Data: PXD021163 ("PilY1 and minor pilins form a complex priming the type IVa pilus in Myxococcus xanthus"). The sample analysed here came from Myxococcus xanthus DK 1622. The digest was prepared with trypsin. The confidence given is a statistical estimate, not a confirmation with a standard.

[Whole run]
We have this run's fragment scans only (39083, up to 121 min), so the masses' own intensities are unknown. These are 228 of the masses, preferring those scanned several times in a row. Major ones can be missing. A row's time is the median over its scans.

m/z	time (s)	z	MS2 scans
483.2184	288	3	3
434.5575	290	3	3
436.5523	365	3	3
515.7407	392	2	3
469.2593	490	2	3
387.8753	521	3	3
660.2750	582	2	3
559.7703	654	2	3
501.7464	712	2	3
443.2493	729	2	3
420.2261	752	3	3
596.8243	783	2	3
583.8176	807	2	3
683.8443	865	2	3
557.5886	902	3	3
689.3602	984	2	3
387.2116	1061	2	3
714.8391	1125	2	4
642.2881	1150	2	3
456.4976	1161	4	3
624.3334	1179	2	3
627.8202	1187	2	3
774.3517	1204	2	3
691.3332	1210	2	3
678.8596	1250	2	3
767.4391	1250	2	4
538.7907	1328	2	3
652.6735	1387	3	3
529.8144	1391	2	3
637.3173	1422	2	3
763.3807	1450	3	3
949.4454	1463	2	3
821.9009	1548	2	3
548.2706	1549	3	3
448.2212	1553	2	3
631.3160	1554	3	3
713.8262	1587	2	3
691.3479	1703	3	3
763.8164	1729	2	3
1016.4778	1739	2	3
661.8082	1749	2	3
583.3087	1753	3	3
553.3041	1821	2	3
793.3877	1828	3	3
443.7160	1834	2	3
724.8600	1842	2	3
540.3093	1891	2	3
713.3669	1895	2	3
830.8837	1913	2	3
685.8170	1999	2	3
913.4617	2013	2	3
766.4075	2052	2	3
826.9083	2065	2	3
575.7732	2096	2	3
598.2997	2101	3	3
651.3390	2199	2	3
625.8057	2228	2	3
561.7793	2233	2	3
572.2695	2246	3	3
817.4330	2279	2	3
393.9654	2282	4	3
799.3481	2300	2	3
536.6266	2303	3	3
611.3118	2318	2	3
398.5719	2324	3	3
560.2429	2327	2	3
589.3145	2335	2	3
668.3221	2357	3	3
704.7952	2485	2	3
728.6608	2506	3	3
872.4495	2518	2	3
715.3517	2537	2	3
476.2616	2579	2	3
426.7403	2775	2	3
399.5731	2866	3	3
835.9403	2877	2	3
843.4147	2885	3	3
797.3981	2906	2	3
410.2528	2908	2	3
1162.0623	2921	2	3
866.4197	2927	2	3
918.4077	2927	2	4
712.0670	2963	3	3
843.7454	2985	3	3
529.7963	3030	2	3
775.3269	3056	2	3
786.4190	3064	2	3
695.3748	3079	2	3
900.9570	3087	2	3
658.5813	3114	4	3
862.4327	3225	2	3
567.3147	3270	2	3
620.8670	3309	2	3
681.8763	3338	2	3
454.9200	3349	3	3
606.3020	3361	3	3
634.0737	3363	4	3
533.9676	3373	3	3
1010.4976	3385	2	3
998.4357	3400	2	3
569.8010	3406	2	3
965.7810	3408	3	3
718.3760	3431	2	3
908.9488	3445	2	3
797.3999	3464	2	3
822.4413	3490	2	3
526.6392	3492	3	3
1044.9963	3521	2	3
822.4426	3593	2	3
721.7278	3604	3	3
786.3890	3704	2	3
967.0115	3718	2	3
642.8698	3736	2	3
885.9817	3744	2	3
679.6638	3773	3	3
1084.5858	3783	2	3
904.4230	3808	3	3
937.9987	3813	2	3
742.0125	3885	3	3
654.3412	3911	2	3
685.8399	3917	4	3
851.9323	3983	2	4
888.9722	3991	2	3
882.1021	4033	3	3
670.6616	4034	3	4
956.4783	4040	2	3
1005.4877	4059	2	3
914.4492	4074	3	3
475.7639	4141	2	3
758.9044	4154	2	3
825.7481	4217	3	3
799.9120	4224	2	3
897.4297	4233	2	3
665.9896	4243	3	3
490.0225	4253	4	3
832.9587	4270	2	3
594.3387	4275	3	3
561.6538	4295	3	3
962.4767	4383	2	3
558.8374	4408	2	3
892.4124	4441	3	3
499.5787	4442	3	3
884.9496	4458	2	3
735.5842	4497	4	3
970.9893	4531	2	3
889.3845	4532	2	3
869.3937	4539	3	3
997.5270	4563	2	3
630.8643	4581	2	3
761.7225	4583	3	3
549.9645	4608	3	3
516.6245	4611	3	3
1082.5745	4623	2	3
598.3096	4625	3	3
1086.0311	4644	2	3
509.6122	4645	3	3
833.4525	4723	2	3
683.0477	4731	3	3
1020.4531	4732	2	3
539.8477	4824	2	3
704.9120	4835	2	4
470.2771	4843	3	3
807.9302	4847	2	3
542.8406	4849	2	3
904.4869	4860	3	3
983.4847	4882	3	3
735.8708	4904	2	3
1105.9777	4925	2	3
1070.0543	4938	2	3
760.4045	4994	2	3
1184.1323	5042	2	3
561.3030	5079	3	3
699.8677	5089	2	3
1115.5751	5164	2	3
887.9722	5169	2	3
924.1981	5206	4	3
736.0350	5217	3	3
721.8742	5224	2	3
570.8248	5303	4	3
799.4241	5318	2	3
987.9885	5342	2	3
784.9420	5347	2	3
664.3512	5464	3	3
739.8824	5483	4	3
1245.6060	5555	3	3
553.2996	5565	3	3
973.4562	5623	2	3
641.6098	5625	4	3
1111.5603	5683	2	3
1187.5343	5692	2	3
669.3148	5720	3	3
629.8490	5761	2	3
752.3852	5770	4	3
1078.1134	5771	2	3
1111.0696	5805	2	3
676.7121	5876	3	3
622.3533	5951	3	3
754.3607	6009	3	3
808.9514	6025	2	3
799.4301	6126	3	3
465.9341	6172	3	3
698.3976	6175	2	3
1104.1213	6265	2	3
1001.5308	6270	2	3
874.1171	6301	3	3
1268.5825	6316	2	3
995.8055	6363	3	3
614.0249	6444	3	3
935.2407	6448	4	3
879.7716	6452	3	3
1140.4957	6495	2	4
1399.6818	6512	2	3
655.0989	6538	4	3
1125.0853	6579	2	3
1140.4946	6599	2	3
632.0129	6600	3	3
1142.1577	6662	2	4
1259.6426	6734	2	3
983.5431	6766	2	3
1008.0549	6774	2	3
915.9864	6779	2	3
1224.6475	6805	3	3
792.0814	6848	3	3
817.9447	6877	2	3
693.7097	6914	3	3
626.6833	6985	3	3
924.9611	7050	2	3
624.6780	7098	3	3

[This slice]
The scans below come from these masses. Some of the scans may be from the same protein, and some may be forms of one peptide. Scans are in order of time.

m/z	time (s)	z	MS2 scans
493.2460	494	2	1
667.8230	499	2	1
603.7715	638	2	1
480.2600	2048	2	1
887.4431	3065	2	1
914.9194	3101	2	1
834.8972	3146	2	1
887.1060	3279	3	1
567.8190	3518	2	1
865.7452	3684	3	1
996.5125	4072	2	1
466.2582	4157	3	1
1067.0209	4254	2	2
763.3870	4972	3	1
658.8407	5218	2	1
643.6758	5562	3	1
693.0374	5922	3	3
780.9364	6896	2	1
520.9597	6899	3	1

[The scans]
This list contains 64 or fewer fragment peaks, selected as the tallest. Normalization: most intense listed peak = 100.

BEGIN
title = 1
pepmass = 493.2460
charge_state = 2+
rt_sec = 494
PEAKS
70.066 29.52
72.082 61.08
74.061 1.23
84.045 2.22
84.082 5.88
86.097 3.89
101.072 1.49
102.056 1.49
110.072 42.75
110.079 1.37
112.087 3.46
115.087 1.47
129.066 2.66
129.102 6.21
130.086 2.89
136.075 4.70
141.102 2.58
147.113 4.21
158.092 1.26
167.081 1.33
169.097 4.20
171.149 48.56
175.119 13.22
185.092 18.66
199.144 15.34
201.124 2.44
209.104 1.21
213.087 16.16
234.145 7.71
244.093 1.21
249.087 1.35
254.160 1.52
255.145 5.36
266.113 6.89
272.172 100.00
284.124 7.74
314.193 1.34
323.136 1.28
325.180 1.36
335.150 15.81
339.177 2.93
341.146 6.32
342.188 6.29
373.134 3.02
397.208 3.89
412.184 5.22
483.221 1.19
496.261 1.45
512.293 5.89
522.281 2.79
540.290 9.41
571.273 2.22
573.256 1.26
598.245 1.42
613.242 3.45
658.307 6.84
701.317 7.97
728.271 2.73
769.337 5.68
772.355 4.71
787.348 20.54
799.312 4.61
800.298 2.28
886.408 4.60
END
Interpretation: VVESSSYSK
Estimated confidence: 99%
Fragment assignments: 72.082 imm(V), 171.149 a2, 787.348 y7, 199.144 b2, 234.145 y2, 658.307 y6, 129.102 y1-H2O, 84.082 imm(K-NH3), 769.337 y7-H2O, 136.075 imm(Y), 886.408 y8, 147.113 y1, 397.208 y3, 130.086 y1-NH3, 571.273 y5, 84.045 imm(E-H2O), 102.056 imm(E)
Probably co-isolated: DPAGAADDPR (2+), giving 175.119 y1, 213.087 b2, 272.172 y2, 284.124 b3, 341.146 b4, 412.184 b5, 483.221 b6, 598.245 b7, 701.317 y7, 772.355 y8

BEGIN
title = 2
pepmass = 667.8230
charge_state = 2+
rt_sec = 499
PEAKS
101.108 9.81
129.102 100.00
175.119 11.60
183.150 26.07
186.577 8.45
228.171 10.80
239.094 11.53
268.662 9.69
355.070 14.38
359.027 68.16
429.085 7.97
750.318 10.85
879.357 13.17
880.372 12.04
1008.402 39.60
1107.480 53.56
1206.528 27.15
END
Interpretation: KVVEEC[Carbamidomethyl]AAESGR
Estimated confidence: 99%
Fragment assignments: 1107.480 y10, 1008.402 y9, 1206.528 y11, 879.357 y8, 175.119 y1, 750.318 y7, 228.171 b2, 101.108 a1

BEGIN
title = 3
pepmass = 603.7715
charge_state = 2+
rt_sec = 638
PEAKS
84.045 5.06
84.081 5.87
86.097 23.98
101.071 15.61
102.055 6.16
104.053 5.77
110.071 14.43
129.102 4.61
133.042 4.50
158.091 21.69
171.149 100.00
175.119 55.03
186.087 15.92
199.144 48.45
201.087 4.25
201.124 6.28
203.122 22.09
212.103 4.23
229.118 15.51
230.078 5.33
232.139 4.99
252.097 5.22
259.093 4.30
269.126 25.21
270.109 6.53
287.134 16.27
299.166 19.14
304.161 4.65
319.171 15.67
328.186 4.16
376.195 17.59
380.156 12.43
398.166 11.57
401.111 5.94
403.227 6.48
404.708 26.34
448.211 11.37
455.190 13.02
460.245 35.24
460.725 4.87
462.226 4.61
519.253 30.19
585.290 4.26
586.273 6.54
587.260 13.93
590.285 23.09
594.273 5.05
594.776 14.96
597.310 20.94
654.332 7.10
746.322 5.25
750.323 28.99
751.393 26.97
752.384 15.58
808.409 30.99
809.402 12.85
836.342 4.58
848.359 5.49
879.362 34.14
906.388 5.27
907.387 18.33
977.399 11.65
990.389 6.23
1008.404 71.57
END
Relative to scan 2, the neutral mass is about 128.10 Da lighter. Recurring here: that scan's y1, y7, y8 and y9.
Interpretation: VVEEC[Carbamidomethyl]AAESGR
Estimated confidence: 90%
Fragment assignments: 171.149 a2, 1008.404 y9, 175.119 y1, 199.144 b2, 879.362 y8, 519.253 y5, 750.323 y7, 590.285 y6, 158.091 y1-NH3, 287.134 y6-NH3++, 319.171 y3, 229.118 internal VE, 594.776 precursor-H2O++, 448.211 y4, 201.124 internal VE-CO, 990.389 y9-H2O, 102.055 imm(E), 84.045 imm(E-H2O), 232.139 y2, 133.042 imm(C(cam)), 259.093 internal EE, 201.087 internal AE, 328.186 b3

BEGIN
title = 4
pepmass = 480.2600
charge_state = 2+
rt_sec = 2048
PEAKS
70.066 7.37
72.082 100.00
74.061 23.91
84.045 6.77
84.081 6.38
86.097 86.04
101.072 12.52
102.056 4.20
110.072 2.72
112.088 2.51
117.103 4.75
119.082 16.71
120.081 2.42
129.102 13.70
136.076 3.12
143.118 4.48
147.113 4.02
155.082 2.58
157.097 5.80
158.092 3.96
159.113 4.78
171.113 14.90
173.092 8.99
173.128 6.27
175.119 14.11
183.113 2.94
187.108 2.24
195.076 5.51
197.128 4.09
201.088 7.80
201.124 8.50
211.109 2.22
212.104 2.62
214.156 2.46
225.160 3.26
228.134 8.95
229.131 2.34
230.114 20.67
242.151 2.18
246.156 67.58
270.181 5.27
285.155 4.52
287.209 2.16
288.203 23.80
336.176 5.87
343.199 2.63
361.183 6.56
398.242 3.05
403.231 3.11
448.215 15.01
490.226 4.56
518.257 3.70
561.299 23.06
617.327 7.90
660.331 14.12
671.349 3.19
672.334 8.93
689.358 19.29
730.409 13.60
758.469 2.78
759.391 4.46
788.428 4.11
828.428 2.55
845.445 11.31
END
Interpretation: TQLVDDIR
Estimated confidence: 90%
Fragment assignments: 72.082 imm(V), 86.097 imm(L/I), 74.061 a1, 288.203 y2, 230.114 b2, 175.119 y1, 730.409 y6, 101.072 imm(Q), 617.327 y5, 84.045 imm(Q-NH3), 158.092 y1-NH3, 518.257 y4, 403.231 y3, 343.199 b3, 212.104 b2-H2O, 112.088 imm(R-NH3), 214.156 internal QL-CO, 242.151 internal QL

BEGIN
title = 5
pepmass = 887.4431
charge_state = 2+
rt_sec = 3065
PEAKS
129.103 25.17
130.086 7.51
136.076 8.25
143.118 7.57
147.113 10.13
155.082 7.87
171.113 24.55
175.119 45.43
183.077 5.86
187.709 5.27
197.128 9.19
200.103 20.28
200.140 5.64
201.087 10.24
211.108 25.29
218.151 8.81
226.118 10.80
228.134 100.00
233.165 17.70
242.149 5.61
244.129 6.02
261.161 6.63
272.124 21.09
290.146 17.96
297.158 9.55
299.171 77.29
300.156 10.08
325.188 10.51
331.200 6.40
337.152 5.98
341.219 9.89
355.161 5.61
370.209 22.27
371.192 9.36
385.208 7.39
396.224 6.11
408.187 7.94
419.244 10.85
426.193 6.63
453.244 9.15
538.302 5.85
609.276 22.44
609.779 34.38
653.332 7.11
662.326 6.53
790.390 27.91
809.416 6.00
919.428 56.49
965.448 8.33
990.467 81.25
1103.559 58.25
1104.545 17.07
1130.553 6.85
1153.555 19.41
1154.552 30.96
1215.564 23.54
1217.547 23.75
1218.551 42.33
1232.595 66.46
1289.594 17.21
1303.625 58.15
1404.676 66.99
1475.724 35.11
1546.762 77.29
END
Interpretation: VQAATAELAEQNEMLR
Estimated confidence: 99%
Fragment assignments: 228.134 b2, 990.467 y8, 299.171 b3, 1546.762 y14, 1404.676 y12, 1232.595 y10, 1103.559 y9, 1303.625 y11, 919.428 y7, 175.119 y1, 1475.724 y13, 790.390 y6, 211.108 b2-NH3, 1215.564 y10-NH3, 370.209 b4, 200.103 internal QA, 419.244 y3, 226.118 internal AAT-H2O, 201.087 internal AE, 453.244 b5-H2O, 385.208 internal AELA, 653.332 b7-H2O, 662.326 y5, 244.129 internal AAT, 183.077 internal AE-H2O, 200.140 a2

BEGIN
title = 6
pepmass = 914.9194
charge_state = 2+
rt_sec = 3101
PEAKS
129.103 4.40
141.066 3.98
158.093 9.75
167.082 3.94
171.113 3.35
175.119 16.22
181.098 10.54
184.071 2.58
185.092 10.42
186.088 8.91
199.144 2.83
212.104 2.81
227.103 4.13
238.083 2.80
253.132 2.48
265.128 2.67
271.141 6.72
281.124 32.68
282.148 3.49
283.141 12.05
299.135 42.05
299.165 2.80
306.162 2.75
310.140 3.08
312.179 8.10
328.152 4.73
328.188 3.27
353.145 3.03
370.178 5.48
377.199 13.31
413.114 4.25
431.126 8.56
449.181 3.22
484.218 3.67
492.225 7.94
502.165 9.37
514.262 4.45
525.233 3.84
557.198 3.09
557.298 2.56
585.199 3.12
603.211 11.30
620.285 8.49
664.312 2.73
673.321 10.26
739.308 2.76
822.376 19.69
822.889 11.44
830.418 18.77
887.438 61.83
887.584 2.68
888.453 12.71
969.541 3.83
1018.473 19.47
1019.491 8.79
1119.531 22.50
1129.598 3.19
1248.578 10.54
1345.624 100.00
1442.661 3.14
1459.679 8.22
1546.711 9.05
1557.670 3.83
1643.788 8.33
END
Interpretation: NAPSNPETMGPIQDAMR
Estimated confidence: 99%
Fragment assignments: 1345.624 y12, 887.438 y8, 299.135 internal PSN, 281.124 internal PSN-H2O, 1119.531 y10, 822.376 y15++, 1018.473 y9, 830.418 y7, 175.119 y1, 377.199 y3, 283.141 b3, 1248.578 y11, 185.092 internal PS, 673.321 y12++, 158.093 a2, 1546.711 y14, 186.088 b2, 620.285 y5, 1459.679 y13, 492.225 y4, 370.178 b4, 328.152 internal PET, 227.103 internal PE, 167.082 internal PS-H2O, 525.233 internal PSNPE, 484.218 b5, 1442.661 y13-NH3, 310.140 internal PET-H2O, 353.145 b4-NH3, 212.104 internal NP, 306.162 y2, 664.312 y12-H2O++, 265.128 b3-H2O

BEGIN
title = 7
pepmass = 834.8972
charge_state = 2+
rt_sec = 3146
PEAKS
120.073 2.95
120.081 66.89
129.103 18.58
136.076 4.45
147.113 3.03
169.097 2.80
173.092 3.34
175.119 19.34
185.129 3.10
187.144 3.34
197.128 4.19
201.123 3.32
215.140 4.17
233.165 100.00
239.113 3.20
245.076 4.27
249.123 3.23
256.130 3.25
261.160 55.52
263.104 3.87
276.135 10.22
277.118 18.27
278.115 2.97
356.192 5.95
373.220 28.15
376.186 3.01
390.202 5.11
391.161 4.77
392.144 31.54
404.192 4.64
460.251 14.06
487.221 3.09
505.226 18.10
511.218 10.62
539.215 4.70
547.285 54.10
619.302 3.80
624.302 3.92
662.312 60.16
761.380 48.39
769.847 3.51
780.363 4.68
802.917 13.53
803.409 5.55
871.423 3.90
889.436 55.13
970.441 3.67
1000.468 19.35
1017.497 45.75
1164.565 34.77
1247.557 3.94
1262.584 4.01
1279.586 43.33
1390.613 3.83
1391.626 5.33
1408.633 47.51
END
Interpretation: IFEDFQQVDSSPTR
Estimated confidence: 99%
Fragment assignments: 233.165 a2, 120.081 imm(F), 662.312 y6, 261.160 b2, 889.436 y8, 547.285 y5, 761.380 y7, 1408.633 y12, 1017.497 y9, 1279.586 y11, 1164.565 y10, 392.144 internal FED, 373.220 y3, 1000.468 y9-NH3, 175.119 y1, 277.118 internal FE, 505.226 b4, 460.251 y4, 276.135 internal FQ, 356.192 y3-NH3, 1391.626 y12-H2O isotope, 390.202 b3, 391.161 internal DFQ, 539.215 internal FEDF, 780.363 b6, 404.192 internal FQQ, 245.076 internal ED, 871.423 y8-H2O, 263.104 internal DF, 1390.613 y12-H2O, 769.847 y13-NH3++, 249.123 internal FE-CO, 487.221 b4-H2O

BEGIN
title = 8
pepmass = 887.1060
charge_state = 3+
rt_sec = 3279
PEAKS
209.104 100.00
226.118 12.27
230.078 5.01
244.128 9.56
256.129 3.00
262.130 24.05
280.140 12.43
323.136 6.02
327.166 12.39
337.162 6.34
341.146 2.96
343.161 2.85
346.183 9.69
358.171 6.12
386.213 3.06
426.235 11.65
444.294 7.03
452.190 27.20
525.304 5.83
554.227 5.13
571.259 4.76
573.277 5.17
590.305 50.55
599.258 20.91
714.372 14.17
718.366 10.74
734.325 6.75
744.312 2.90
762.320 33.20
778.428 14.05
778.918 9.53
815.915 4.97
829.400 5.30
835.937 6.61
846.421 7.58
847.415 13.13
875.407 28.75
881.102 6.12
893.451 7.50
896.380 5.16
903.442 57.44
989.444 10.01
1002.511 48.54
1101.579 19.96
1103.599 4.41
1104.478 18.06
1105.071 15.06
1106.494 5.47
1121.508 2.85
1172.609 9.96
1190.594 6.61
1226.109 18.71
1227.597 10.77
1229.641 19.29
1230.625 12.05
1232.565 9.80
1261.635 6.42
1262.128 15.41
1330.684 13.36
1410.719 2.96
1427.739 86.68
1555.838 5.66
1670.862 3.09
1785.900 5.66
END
Interpretation: not identified

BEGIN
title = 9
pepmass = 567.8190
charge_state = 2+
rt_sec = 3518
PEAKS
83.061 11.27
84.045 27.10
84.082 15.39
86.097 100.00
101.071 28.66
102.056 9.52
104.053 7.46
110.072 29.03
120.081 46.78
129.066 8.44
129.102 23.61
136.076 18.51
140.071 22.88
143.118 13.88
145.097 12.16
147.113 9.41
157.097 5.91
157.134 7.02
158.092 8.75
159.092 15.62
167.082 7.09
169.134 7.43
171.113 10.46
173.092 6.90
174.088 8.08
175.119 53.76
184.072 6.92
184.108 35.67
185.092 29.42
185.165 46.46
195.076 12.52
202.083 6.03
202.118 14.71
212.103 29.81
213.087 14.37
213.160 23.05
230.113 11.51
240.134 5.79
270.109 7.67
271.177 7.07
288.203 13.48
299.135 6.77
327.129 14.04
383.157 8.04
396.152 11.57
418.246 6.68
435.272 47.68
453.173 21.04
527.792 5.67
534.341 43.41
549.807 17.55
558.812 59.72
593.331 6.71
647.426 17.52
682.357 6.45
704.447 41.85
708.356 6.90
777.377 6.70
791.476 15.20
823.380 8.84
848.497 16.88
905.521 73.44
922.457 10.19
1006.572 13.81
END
Interpretation: QTGGSGLVFLR
Estimated confidence: 99%
Fragment assignments: 86.097 imm(L/I), 905.521 y9, 558.812 precursor-H2O++, 175.119 y1, 435.272 y3, 120.081 imm(F), 185.165 internal LV-CO, 534.341 y4, 704.447 y6, 212.103 b2-H2O, 101.071 a1, 84.045 imm(Q-NH3), 213.160 internal LV, 647.426 y5, 848.497 y8, 791.476 y7, 202.118 a2, 213.087 b2-NH3, 327.129 b4-NH3, 143.118 internal GL-CO, 1006.572 y10, 288.203 y2, 230.113 b2, 171.113 internal GL, 158.092 y1-NH3, 270.109 b3-NH3, 271.177 y2-NH3, 184.072 internal GGS-H2O, 418.246 y3-NH3, 682.357 b8-H2O, 202.083 internal GGS

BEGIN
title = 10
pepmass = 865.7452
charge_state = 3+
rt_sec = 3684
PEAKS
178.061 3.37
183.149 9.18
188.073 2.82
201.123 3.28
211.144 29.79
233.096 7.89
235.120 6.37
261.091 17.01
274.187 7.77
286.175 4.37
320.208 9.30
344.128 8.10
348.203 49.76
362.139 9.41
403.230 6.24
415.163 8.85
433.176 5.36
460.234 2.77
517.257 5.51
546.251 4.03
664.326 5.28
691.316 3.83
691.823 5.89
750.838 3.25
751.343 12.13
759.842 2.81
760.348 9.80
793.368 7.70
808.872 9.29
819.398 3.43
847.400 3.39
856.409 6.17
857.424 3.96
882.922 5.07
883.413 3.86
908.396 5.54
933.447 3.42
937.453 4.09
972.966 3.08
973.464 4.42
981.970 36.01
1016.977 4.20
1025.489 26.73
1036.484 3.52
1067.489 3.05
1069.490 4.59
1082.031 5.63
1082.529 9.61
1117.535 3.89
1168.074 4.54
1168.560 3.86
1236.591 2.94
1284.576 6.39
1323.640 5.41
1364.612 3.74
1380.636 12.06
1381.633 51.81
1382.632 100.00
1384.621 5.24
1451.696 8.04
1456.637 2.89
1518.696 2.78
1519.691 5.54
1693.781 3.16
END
Interpretation: METALSPTANQGASSLKDEFGPMGR
Estimated confidence: 99%
Fragment assignments: 981.970 y19++, 1025.489 y20++, 261.091 b2, 1082.529 y21++ isotope, 362.139 b3, 415.163 b4-H2O, 344.128 b3-H2O, 1451.696 y14, 233.096 a2, 793.368 y7, 1082.031 y21++, 908.396 y8, 517.257 y5, 1323.640 y12, 433.176 b4, 664.326 y6, 882.922 y17++, 1168.074 y23++, 973.464 y19-NH3++, 286.175 internal TAL, 1016.977 y20-NH3++, 1036.484 y9, 933.447 y18++, 847.400 y16++, 972.966 y19-H2O++, 460.234 y4

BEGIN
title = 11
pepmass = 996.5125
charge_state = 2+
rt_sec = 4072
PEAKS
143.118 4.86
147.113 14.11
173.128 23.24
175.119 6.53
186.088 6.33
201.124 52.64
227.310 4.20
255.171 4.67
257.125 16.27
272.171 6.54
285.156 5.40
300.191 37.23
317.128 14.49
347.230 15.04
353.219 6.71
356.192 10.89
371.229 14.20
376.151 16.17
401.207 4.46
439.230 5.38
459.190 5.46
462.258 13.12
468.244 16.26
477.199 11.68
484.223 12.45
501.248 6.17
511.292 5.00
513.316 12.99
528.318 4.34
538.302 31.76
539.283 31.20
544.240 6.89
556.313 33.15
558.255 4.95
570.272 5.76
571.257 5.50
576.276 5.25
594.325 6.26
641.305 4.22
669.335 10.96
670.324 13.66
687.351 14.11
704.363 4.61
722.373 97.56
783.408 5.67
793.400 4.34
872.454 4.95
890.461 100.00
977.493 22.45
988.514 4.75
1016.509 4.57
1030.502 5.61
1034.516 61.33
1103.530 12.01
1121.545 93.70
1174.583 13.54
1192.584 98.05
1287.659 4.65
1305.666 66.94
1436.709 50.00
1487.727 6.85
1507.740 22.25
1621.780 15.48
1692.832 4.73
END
Interpretation: SLVANAMLASGSPAPYDTVK
Estimated confidence: 99%
Fragment assignments: 890.461 y8, 1192.584 y12, 722.373 y6, 1121.545 y11, 1305.666 y13, 1034.516 y10, 201.124 b2, 1436.709 y14, 300.191 b3, 556.313 b6, 538.302 b6-H2O, 539.283 b6-NH3, 173.128 a2, 977.493 y9, 1507.740 y15, 257.125 internal ANA, 468.244 b5-NH3, 376.151 internal PYD, 1621.780 y16, 347.230 y3, 317.128 internal NAM, 371.229 b4, 147.113 y1, 687.351 b7, 670.324 b7-NH3, 1174.583 y12-H2O, 462.258 y4, 1103.530 y11-H2O, 477.199 internal PYDT, 669.335 b7-H2O, 356.192 internal VANA, 544.240 internal PAPYD, 353.219 b4-H2O, 186.088 internal AN, 783.408 b8-NH3, 285.156 internal VAN, 872.454 y8-H2O, 1692.832 y17, 1287.659 y13-H2O, 704.363 y6-H2O, 1016.509 y10-H2O, 793.400 y7

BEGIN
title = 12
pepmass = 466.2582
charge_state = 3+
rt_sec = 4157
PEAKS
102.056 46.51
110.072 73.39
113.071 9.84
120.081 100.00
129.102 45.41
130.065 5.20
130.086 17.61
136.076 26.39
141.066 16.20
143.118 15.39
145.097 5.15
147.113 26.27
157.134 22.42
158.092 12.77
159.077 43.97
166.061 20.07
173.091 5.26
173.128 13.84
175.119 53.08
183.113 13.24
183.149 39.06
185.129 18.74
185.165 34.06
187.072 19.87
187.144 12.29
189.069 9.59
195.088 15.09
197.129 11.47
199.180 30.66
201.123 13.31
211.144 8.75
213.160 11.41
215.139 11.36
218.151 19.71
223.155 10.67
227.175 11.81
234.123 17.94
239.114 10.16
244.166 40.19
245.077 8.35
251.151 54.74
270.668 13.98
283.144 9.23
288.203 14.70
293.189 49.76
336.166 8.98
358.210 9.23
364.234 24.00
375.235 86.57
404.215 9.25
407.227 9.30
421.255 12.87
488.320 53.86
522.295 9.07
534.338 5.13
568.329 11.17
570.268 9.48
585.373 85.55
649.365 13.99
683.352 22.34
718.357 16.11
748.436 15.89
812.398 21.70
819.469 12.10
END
Interpretation: IHLGFDEPISLR
Estimated confidence: 99%
Fragment assignments: 120.081 imm(F), 375.235 y3, 585.373 y5, 110.072 imm(H), 251.151 b2, 488.320 y4, 175.119 y1, 293.189 y5++, 102.056 imm(E), 183.149 internal PI-CO, 364.234 b3, 683.352 b6, 812.398 b7, 288.203 y2, 173.128 internal IS-CO, 201.123 internal IS, 183.113 internal IS-H2O, 421.255 b4, 158.092 y1-NH3, 568.329 b5, 223.155 a2, 358.210 y3-NH3, 211.144 internal PI, 245.077 internal DE

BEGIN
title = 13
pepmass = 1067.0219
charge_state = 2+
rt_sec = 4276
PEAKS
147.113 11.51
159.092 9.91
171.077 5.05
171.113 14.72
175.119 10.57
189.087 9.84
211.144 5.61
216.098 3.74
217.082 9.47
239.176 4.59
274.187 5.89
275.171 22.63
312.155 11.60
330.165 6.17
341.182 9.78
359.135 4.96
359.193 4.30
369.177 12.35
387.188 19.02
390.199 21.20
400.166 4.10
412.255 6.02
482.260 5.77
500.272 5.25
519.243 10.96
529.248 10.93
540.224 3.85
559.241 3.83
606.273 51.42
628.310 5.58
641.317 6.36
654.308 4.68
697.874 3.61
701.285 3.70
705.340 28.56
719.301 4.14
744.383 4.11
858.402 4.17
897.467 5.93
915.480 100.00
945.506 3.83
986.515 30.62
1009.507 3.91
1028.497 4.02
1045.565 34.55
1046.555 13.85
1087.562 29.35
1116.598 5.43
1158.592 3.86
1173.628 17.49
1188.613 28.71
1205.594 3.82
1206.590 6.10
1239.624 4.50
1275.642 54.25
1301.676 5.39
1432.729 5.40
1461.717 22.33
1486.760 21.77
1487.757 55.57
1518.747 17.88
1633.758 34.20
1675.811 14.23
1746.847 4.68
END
Interpretation: AFMQARGINPDEPVSDEQK at M+1
Estimated confidence: 40%
Also possible: DELMLQVRGEGGSRSQQSR 10%; another sequence or form 50%
More than one sequence is compatible with the scan.
Fragment assignments (top candidate): 606.273 y5, 275.171 y2, 387.188 y3-NH3, 147.113 y1, 519.243 y4

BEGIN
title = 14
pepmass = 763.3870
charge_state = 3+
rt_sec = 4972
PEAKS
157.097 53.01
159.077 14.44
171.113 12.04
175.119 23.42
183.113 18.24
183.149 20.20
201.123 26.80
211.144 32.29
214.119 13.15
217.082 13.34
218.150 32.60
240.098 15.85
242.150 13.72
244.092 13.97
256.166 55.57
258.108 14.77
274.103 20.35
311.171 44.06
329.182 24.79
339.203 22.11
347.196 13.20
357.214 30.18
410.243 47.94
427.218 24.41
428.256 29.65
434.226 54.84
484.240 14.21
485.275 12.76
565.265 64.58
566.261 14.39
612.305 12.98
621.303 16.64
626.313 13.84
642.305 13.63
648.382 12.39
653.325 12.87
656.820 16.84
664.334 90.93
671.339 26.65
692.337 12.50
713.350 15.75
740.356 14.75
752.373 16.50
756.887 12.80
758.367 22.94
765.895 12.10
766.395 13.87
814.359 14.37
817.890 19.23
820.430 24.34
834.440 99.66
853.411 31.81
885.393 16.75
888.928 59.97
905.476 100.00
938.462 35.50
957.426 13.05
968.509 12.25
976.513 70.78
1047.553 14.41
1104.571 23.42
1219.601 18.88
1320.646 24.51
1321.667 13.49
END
Interpretation: no peptide assigned

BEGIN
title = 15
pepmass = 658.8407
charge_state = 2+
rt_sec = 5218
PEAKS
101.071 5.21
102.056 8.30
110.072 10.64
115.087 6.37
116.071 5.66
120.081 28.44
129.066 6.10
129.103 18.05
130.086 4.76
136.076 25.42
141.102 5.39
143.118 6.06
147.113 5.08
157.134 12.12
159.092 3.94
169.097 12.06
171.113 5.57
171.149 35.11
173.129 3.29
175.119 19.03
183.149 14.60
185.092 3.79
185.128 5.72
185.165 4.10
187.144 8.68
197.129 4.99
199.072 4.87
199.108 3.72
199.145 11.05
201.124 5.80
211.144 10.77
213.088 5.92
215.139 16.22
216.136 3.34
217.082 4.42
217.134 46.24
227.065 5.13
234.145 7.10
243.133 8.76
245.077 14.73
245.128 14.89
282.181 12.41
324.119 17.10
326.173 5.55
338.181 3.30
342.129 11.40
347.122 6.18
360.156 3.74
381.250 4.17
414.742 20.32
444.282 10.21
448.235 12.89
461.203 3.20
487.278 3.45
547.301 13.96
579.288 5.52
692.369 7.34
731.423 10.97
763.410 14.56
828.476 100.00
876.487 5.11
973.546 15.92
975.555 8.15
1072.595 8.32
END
Interpretation: EDPFPALVAMAR
Estimated confidence: 99%
Fragment assignments: 828.476 y8, 120.081 imm(F), 414.742 y8++, 175.119 y1, 324.119 b3-H2O, 245.077 b2, 547.301 y5, 448.235 y4, 282.181 internal PAL, 342.129 b3, 731.423 y7, 1072.595 y10, 102.056 a1, 227.065 b2-H2O, 217.082 a2, 381.250 internal PALV, 360.156 internal DPF
Probably co-isolated: ELTPLALAAFDR (2+), giving 243.133 b2, 579.288 y5, 692.369 y6, 763.410 y7, 973.546 y9

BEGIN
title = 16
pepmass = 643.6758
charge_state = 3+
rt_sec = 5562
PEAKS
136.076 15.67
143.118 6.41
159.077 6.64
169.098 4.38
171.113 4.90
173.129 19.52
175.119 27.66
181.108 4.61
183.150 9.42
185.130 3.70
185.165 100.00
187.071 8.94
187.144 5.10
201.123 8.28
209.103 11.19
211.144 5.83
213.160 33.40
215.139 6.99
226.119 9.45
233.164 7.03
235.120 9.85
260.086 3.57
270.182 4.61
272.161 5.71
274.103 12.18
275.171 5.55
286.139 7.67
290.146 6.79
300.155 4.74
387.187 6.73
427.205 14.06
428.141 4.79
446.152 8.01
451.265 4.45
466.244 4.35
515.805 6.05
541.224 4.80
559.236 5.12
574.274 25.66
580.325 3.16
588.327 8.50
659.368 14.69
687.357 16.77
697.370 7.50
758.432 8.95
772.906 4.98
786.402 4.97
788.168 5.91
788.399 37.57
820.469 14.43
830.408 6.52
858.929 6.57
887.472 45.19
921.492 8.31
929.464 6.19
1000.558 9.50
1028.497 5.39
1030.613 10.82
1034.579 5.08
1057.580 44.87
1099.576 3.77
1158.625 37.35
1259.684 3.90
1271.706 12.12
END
Interpretation: VLGDSGELTGIVTLFHDR
Estimated confidence: 99%
Fragment assignments: 185.165 a2, 887.472 y7, 1057.580 y9, 788.399 y6, 1158.625 y10, 213.160 b2, 175.119 y1, 574.274 y4, 173.129 internal VT-CO, 687.357 y5, 427.205 y3, 274.103 internal SGE, 1271.706 y11, 1000.558 y8, 187.071 internal GE, 201.123 internal VT, 286.139 internal LGD, 215.139 internal LT, 290.146 y2, 387.187 internal SGEL, 159.077 internal TG, 858.929 y16++, 143.118 internal LG-CO, 929.464 b10, 272.161 internal LTG, 187.144 internal LT-CO, 772.906 y14++, 171.113 internal LG, 300.155 internal GEL, 270.182 b3, 260.086 internal GDS
Probably co-isolated: HALFVEPHPGFFLHDVDPQLYVAHYLR (5+), giving 209.103 b2, 451.265 y3, 588.327 y4, 659.368 y5, 697.370 b6, 758.432 y6, 921.492 y7, 1034.579 y8, 1259.684 y10

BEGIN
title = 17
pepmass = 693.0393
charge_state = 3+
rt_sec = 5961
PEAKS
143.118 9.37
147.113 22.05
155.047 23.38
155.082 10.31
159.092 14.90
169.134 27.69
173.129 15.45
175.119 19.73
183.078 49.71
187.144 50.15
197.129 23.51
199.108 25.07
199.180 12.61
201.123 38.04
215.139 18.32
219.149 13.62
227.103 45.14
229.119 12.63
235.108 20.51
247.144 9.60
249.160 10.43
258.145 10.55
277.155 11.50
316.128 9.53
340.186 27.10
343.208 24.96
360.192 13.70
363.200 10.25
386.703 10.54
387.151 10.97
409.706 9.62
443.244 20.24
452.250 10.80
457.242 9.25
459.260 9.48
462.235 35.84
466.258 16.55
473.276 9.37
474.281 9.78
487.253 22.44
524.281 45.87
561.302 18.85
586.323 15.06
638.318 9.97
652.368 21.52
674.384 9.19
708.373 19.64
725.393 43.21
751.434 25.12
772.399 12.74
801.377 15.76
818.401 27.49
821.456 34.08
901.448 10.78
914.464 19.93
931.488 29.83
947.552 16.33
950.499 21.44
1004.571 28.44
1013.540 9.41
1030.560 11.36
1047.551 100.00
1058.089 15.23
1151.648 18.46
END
Interpretation: QSDKPVYLVPELFVWEK
Estimated confidence: 99%
Fragment assignments: 1047.551 y8, 524.281 y8++, 462.235 y3, 821.456 y6, 931.488 b8, 818.401 b7, 340.186 internal PEL, 487.253 internal PELF, 147.113 y1, 950.499 y7, 914.464 b8-NH3, 708.373 y5, 561.302 y4, 801.377 b7-NH3, 586.323 internal PELFV, 159.092 imm(W), 360.192 internal PVY, 772.399 internal PELFVW, 1030.560 b9, 258.145 y2-H2O, 638.318 b6-NH3, 409.706 b7++, 1013.540 b9-NH3, 473.276 internal PVYL, 457.242 b8-H2O++

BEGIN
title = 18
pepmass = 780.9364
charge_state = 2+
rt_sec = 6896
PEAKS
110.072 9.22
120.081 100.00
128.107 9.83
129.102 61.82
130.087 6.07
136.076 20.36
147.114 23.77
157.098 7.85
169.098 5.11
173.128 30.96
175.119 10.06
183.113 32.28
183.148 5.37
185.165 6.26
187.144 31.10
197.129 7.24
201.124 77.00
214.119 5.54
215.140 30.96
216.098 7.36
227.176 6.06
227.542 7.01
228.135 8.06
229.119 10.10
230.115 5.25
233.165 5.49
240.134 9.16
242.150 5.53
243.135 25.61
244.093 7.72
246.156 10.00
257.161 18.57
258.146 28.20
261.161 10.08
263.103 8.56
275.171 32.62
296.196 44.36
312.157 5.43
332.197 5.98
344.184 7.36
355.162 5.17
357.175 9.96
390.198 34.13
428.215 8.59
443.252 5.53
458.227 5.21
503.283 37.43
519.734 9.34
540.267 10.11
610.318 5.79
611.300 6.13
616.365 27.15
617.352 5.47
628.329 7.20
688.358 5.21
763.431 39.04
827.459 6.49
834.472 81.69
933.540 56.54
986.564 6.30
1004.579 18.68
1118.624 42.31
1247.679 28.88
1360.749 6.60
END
Interpretation: VTLENAVAFLLDQK
Estimated confidence: 99%
Fragment assignments: 120.081 imm(F), 834.472 y7, 201.124 b2, 129.102 y1-H2O, 933.540 y8, 296.196 b3-H2O, 1118.624 y10, 763.431 y6, 503.283 y4, 390.198 y3, 275.171 y2, 183.113 b2-H2O, 187.144 internal TL-CO, 173.128 a2, 215.140 internal TL, 1247.679 y11, 258.146 y2-NH3, 616.365 y5, 243.135 internal LE, 147.114 y1, 1004.579 y9, 257.161 y2-H2O, 540.267 b5-NH3, 229.119 internal LD, 261.161 internal FL, 357.175 internal LEN, 428.215 internal LENA, 244.093 internal EN, 216.098 internal EN-CO, 344.184 internal TLE, 197.129 internal TL-H2O, 628.329 b6, 1360.749 y12, 986.564 y9-H2O, 611.300 b6-NH3, 130.087 y1-NH3, 227.176 internal LL, 332.197 internal AFL, 610.318 b6-H2O, 242.150 internal AVA, 443.252 b4, 233.165 internal FL-CO, 458.227 internal TLEN

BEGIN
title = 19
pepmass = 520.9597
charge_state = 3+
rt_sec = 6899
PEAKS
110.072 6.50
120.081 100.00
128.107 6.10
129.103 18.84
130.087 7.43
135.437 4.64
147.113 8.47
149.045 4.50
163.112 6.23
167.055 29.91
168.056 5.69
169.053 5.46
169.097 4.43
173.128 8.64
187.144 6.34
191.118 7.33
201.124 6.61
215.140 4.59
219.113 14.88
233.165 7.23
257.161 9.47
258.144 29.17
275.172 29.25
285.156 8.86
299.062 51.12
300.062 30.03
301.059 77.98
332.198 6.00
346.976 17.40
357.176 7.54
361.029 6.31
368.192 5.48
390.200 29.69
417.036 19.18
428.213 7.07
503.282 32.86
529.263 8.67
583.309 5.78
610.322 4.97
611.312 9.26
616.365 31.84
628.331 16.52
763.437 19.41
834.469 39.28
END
Same neutral mass as scan 18, at another charge and at about the same time. The peaks in common include scan 18's b6, y1, y2, y3, y4, y5, y6 and y7.
Interpretation: VTLENAVAFLLDQK
Estimated confidence: 99%
Fragment assignments: 120.081 imm(F), 834.469 y7, 503.282 y4, 616.365 y5, 390.200 y3, 275.172 y2, 258.144 y2-NH3, 763.437 y6, 129.103 y1-H2O, 628.331 b6, 219.113 internal AF, 257.161 y2-H2O, 611.312 b6-NH3, 285.156 internal NAV, 173.128 a2, 147.113 y1, 357.176 internal LEN, 130.087 y1-NH3, 191.118 internal AF-CO, 428.213 internal LENA, 201.124 b2, 187.144 internal TL-CO, 332.198 internal AFL, 610.322 b6-H2O, 215.140 internal TL

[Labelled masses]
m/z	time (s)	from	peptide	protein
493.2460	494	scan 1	VVESSSYSK	Glycerol-3-phosphate acyltransferase (Q1D786)
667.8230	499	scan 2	KVVEEC[Carbamidomethyl]AAESGR	Glycerol-3-phosphate acyltransferase (Q1D786)
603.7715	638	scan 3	VVEEC[Carbamidomethyl]AAESGR	Glycerol-3-phosphate acyltransferase (Q1D786)
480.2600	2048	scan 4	TQLVDDIR	Glycerol-3-phosphate acyltransferase (Q1D786)
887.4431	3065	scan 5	VQAATAELAEQNEMLR	histidine kinase (Q1DC18)
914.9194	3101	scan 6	NAPSNPETMGPIQDAMR	Glycerol-3-phosphate acyltransferase (Q1D786)
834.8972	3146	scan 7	IFEDFQQVDSSPTR	histidine kinase (Q1DC18)
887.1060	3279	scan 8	unknown	-
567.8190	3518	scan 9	QTGGSGLVFLR	Glycerol-3-phosphate acyltransferase (Q1D786)
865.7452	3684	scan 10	METALSPTANQGASSLKDEFGPMGR	Glycerol-3-phosphate acyltransferase (Q1D786)
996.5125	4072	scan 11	SLVANAMLASGSPAPYDTVK	Glycerol-3-phosphate acyltransferase (Q1D786)
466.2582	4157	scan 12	IHLGFDEPISLR	Glycerol-3-phosphate acyltransferase (Q1D786)
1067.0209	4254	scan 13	AFMQARGINPDEPVSDEQK at M+1 (only a guess)	Glycerol-3-phosphate acyltransferase (Q1D786), if the peptide is right
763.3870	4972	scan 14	unknown	-
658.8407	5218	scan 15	EDPFPALVAMAR	Glycerol-3-phosphate acyltransferase (Q1D786)
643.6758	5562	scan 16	VLGDSGELTGIVTLFHDR	histidine kinase (Q1DC18)
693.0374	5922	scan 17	QSDKPVYLVPELFVWEK	Glycerol-3-phosphate acyltransferase (Q1D786)
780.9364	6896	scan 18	VTLENAVAFLLDQK	Glycerol-3-phosphate acyltransferase (Q1D786)
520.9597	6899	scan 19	VTLENAVAFLLDQK	Glycerol-3-phosphate acyltransferase (Q1D786)

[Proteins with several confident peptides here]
- Scans 1, 2, 3, 4, 6, 9, 10, 11, 12, 15, 17, 18 and 19: 12 peptides of Glycerol-3-phosphate acyltransferase (MXAN_3288, Q1D786). These scans cover residues 1-25, 113-123, 137-165, 268-279, 470-478, 507-518, 605-621, 665-684, 803-816 and 838-845 of its 851 residues. Scan 13 may belong here too.
- Scans 5, 7 and 16: 3 peptides of histidine kinase (MXAN_1553, Q1DC18). These scans cover residues 408-425, 449-464 and 647-660 of its 706 residues.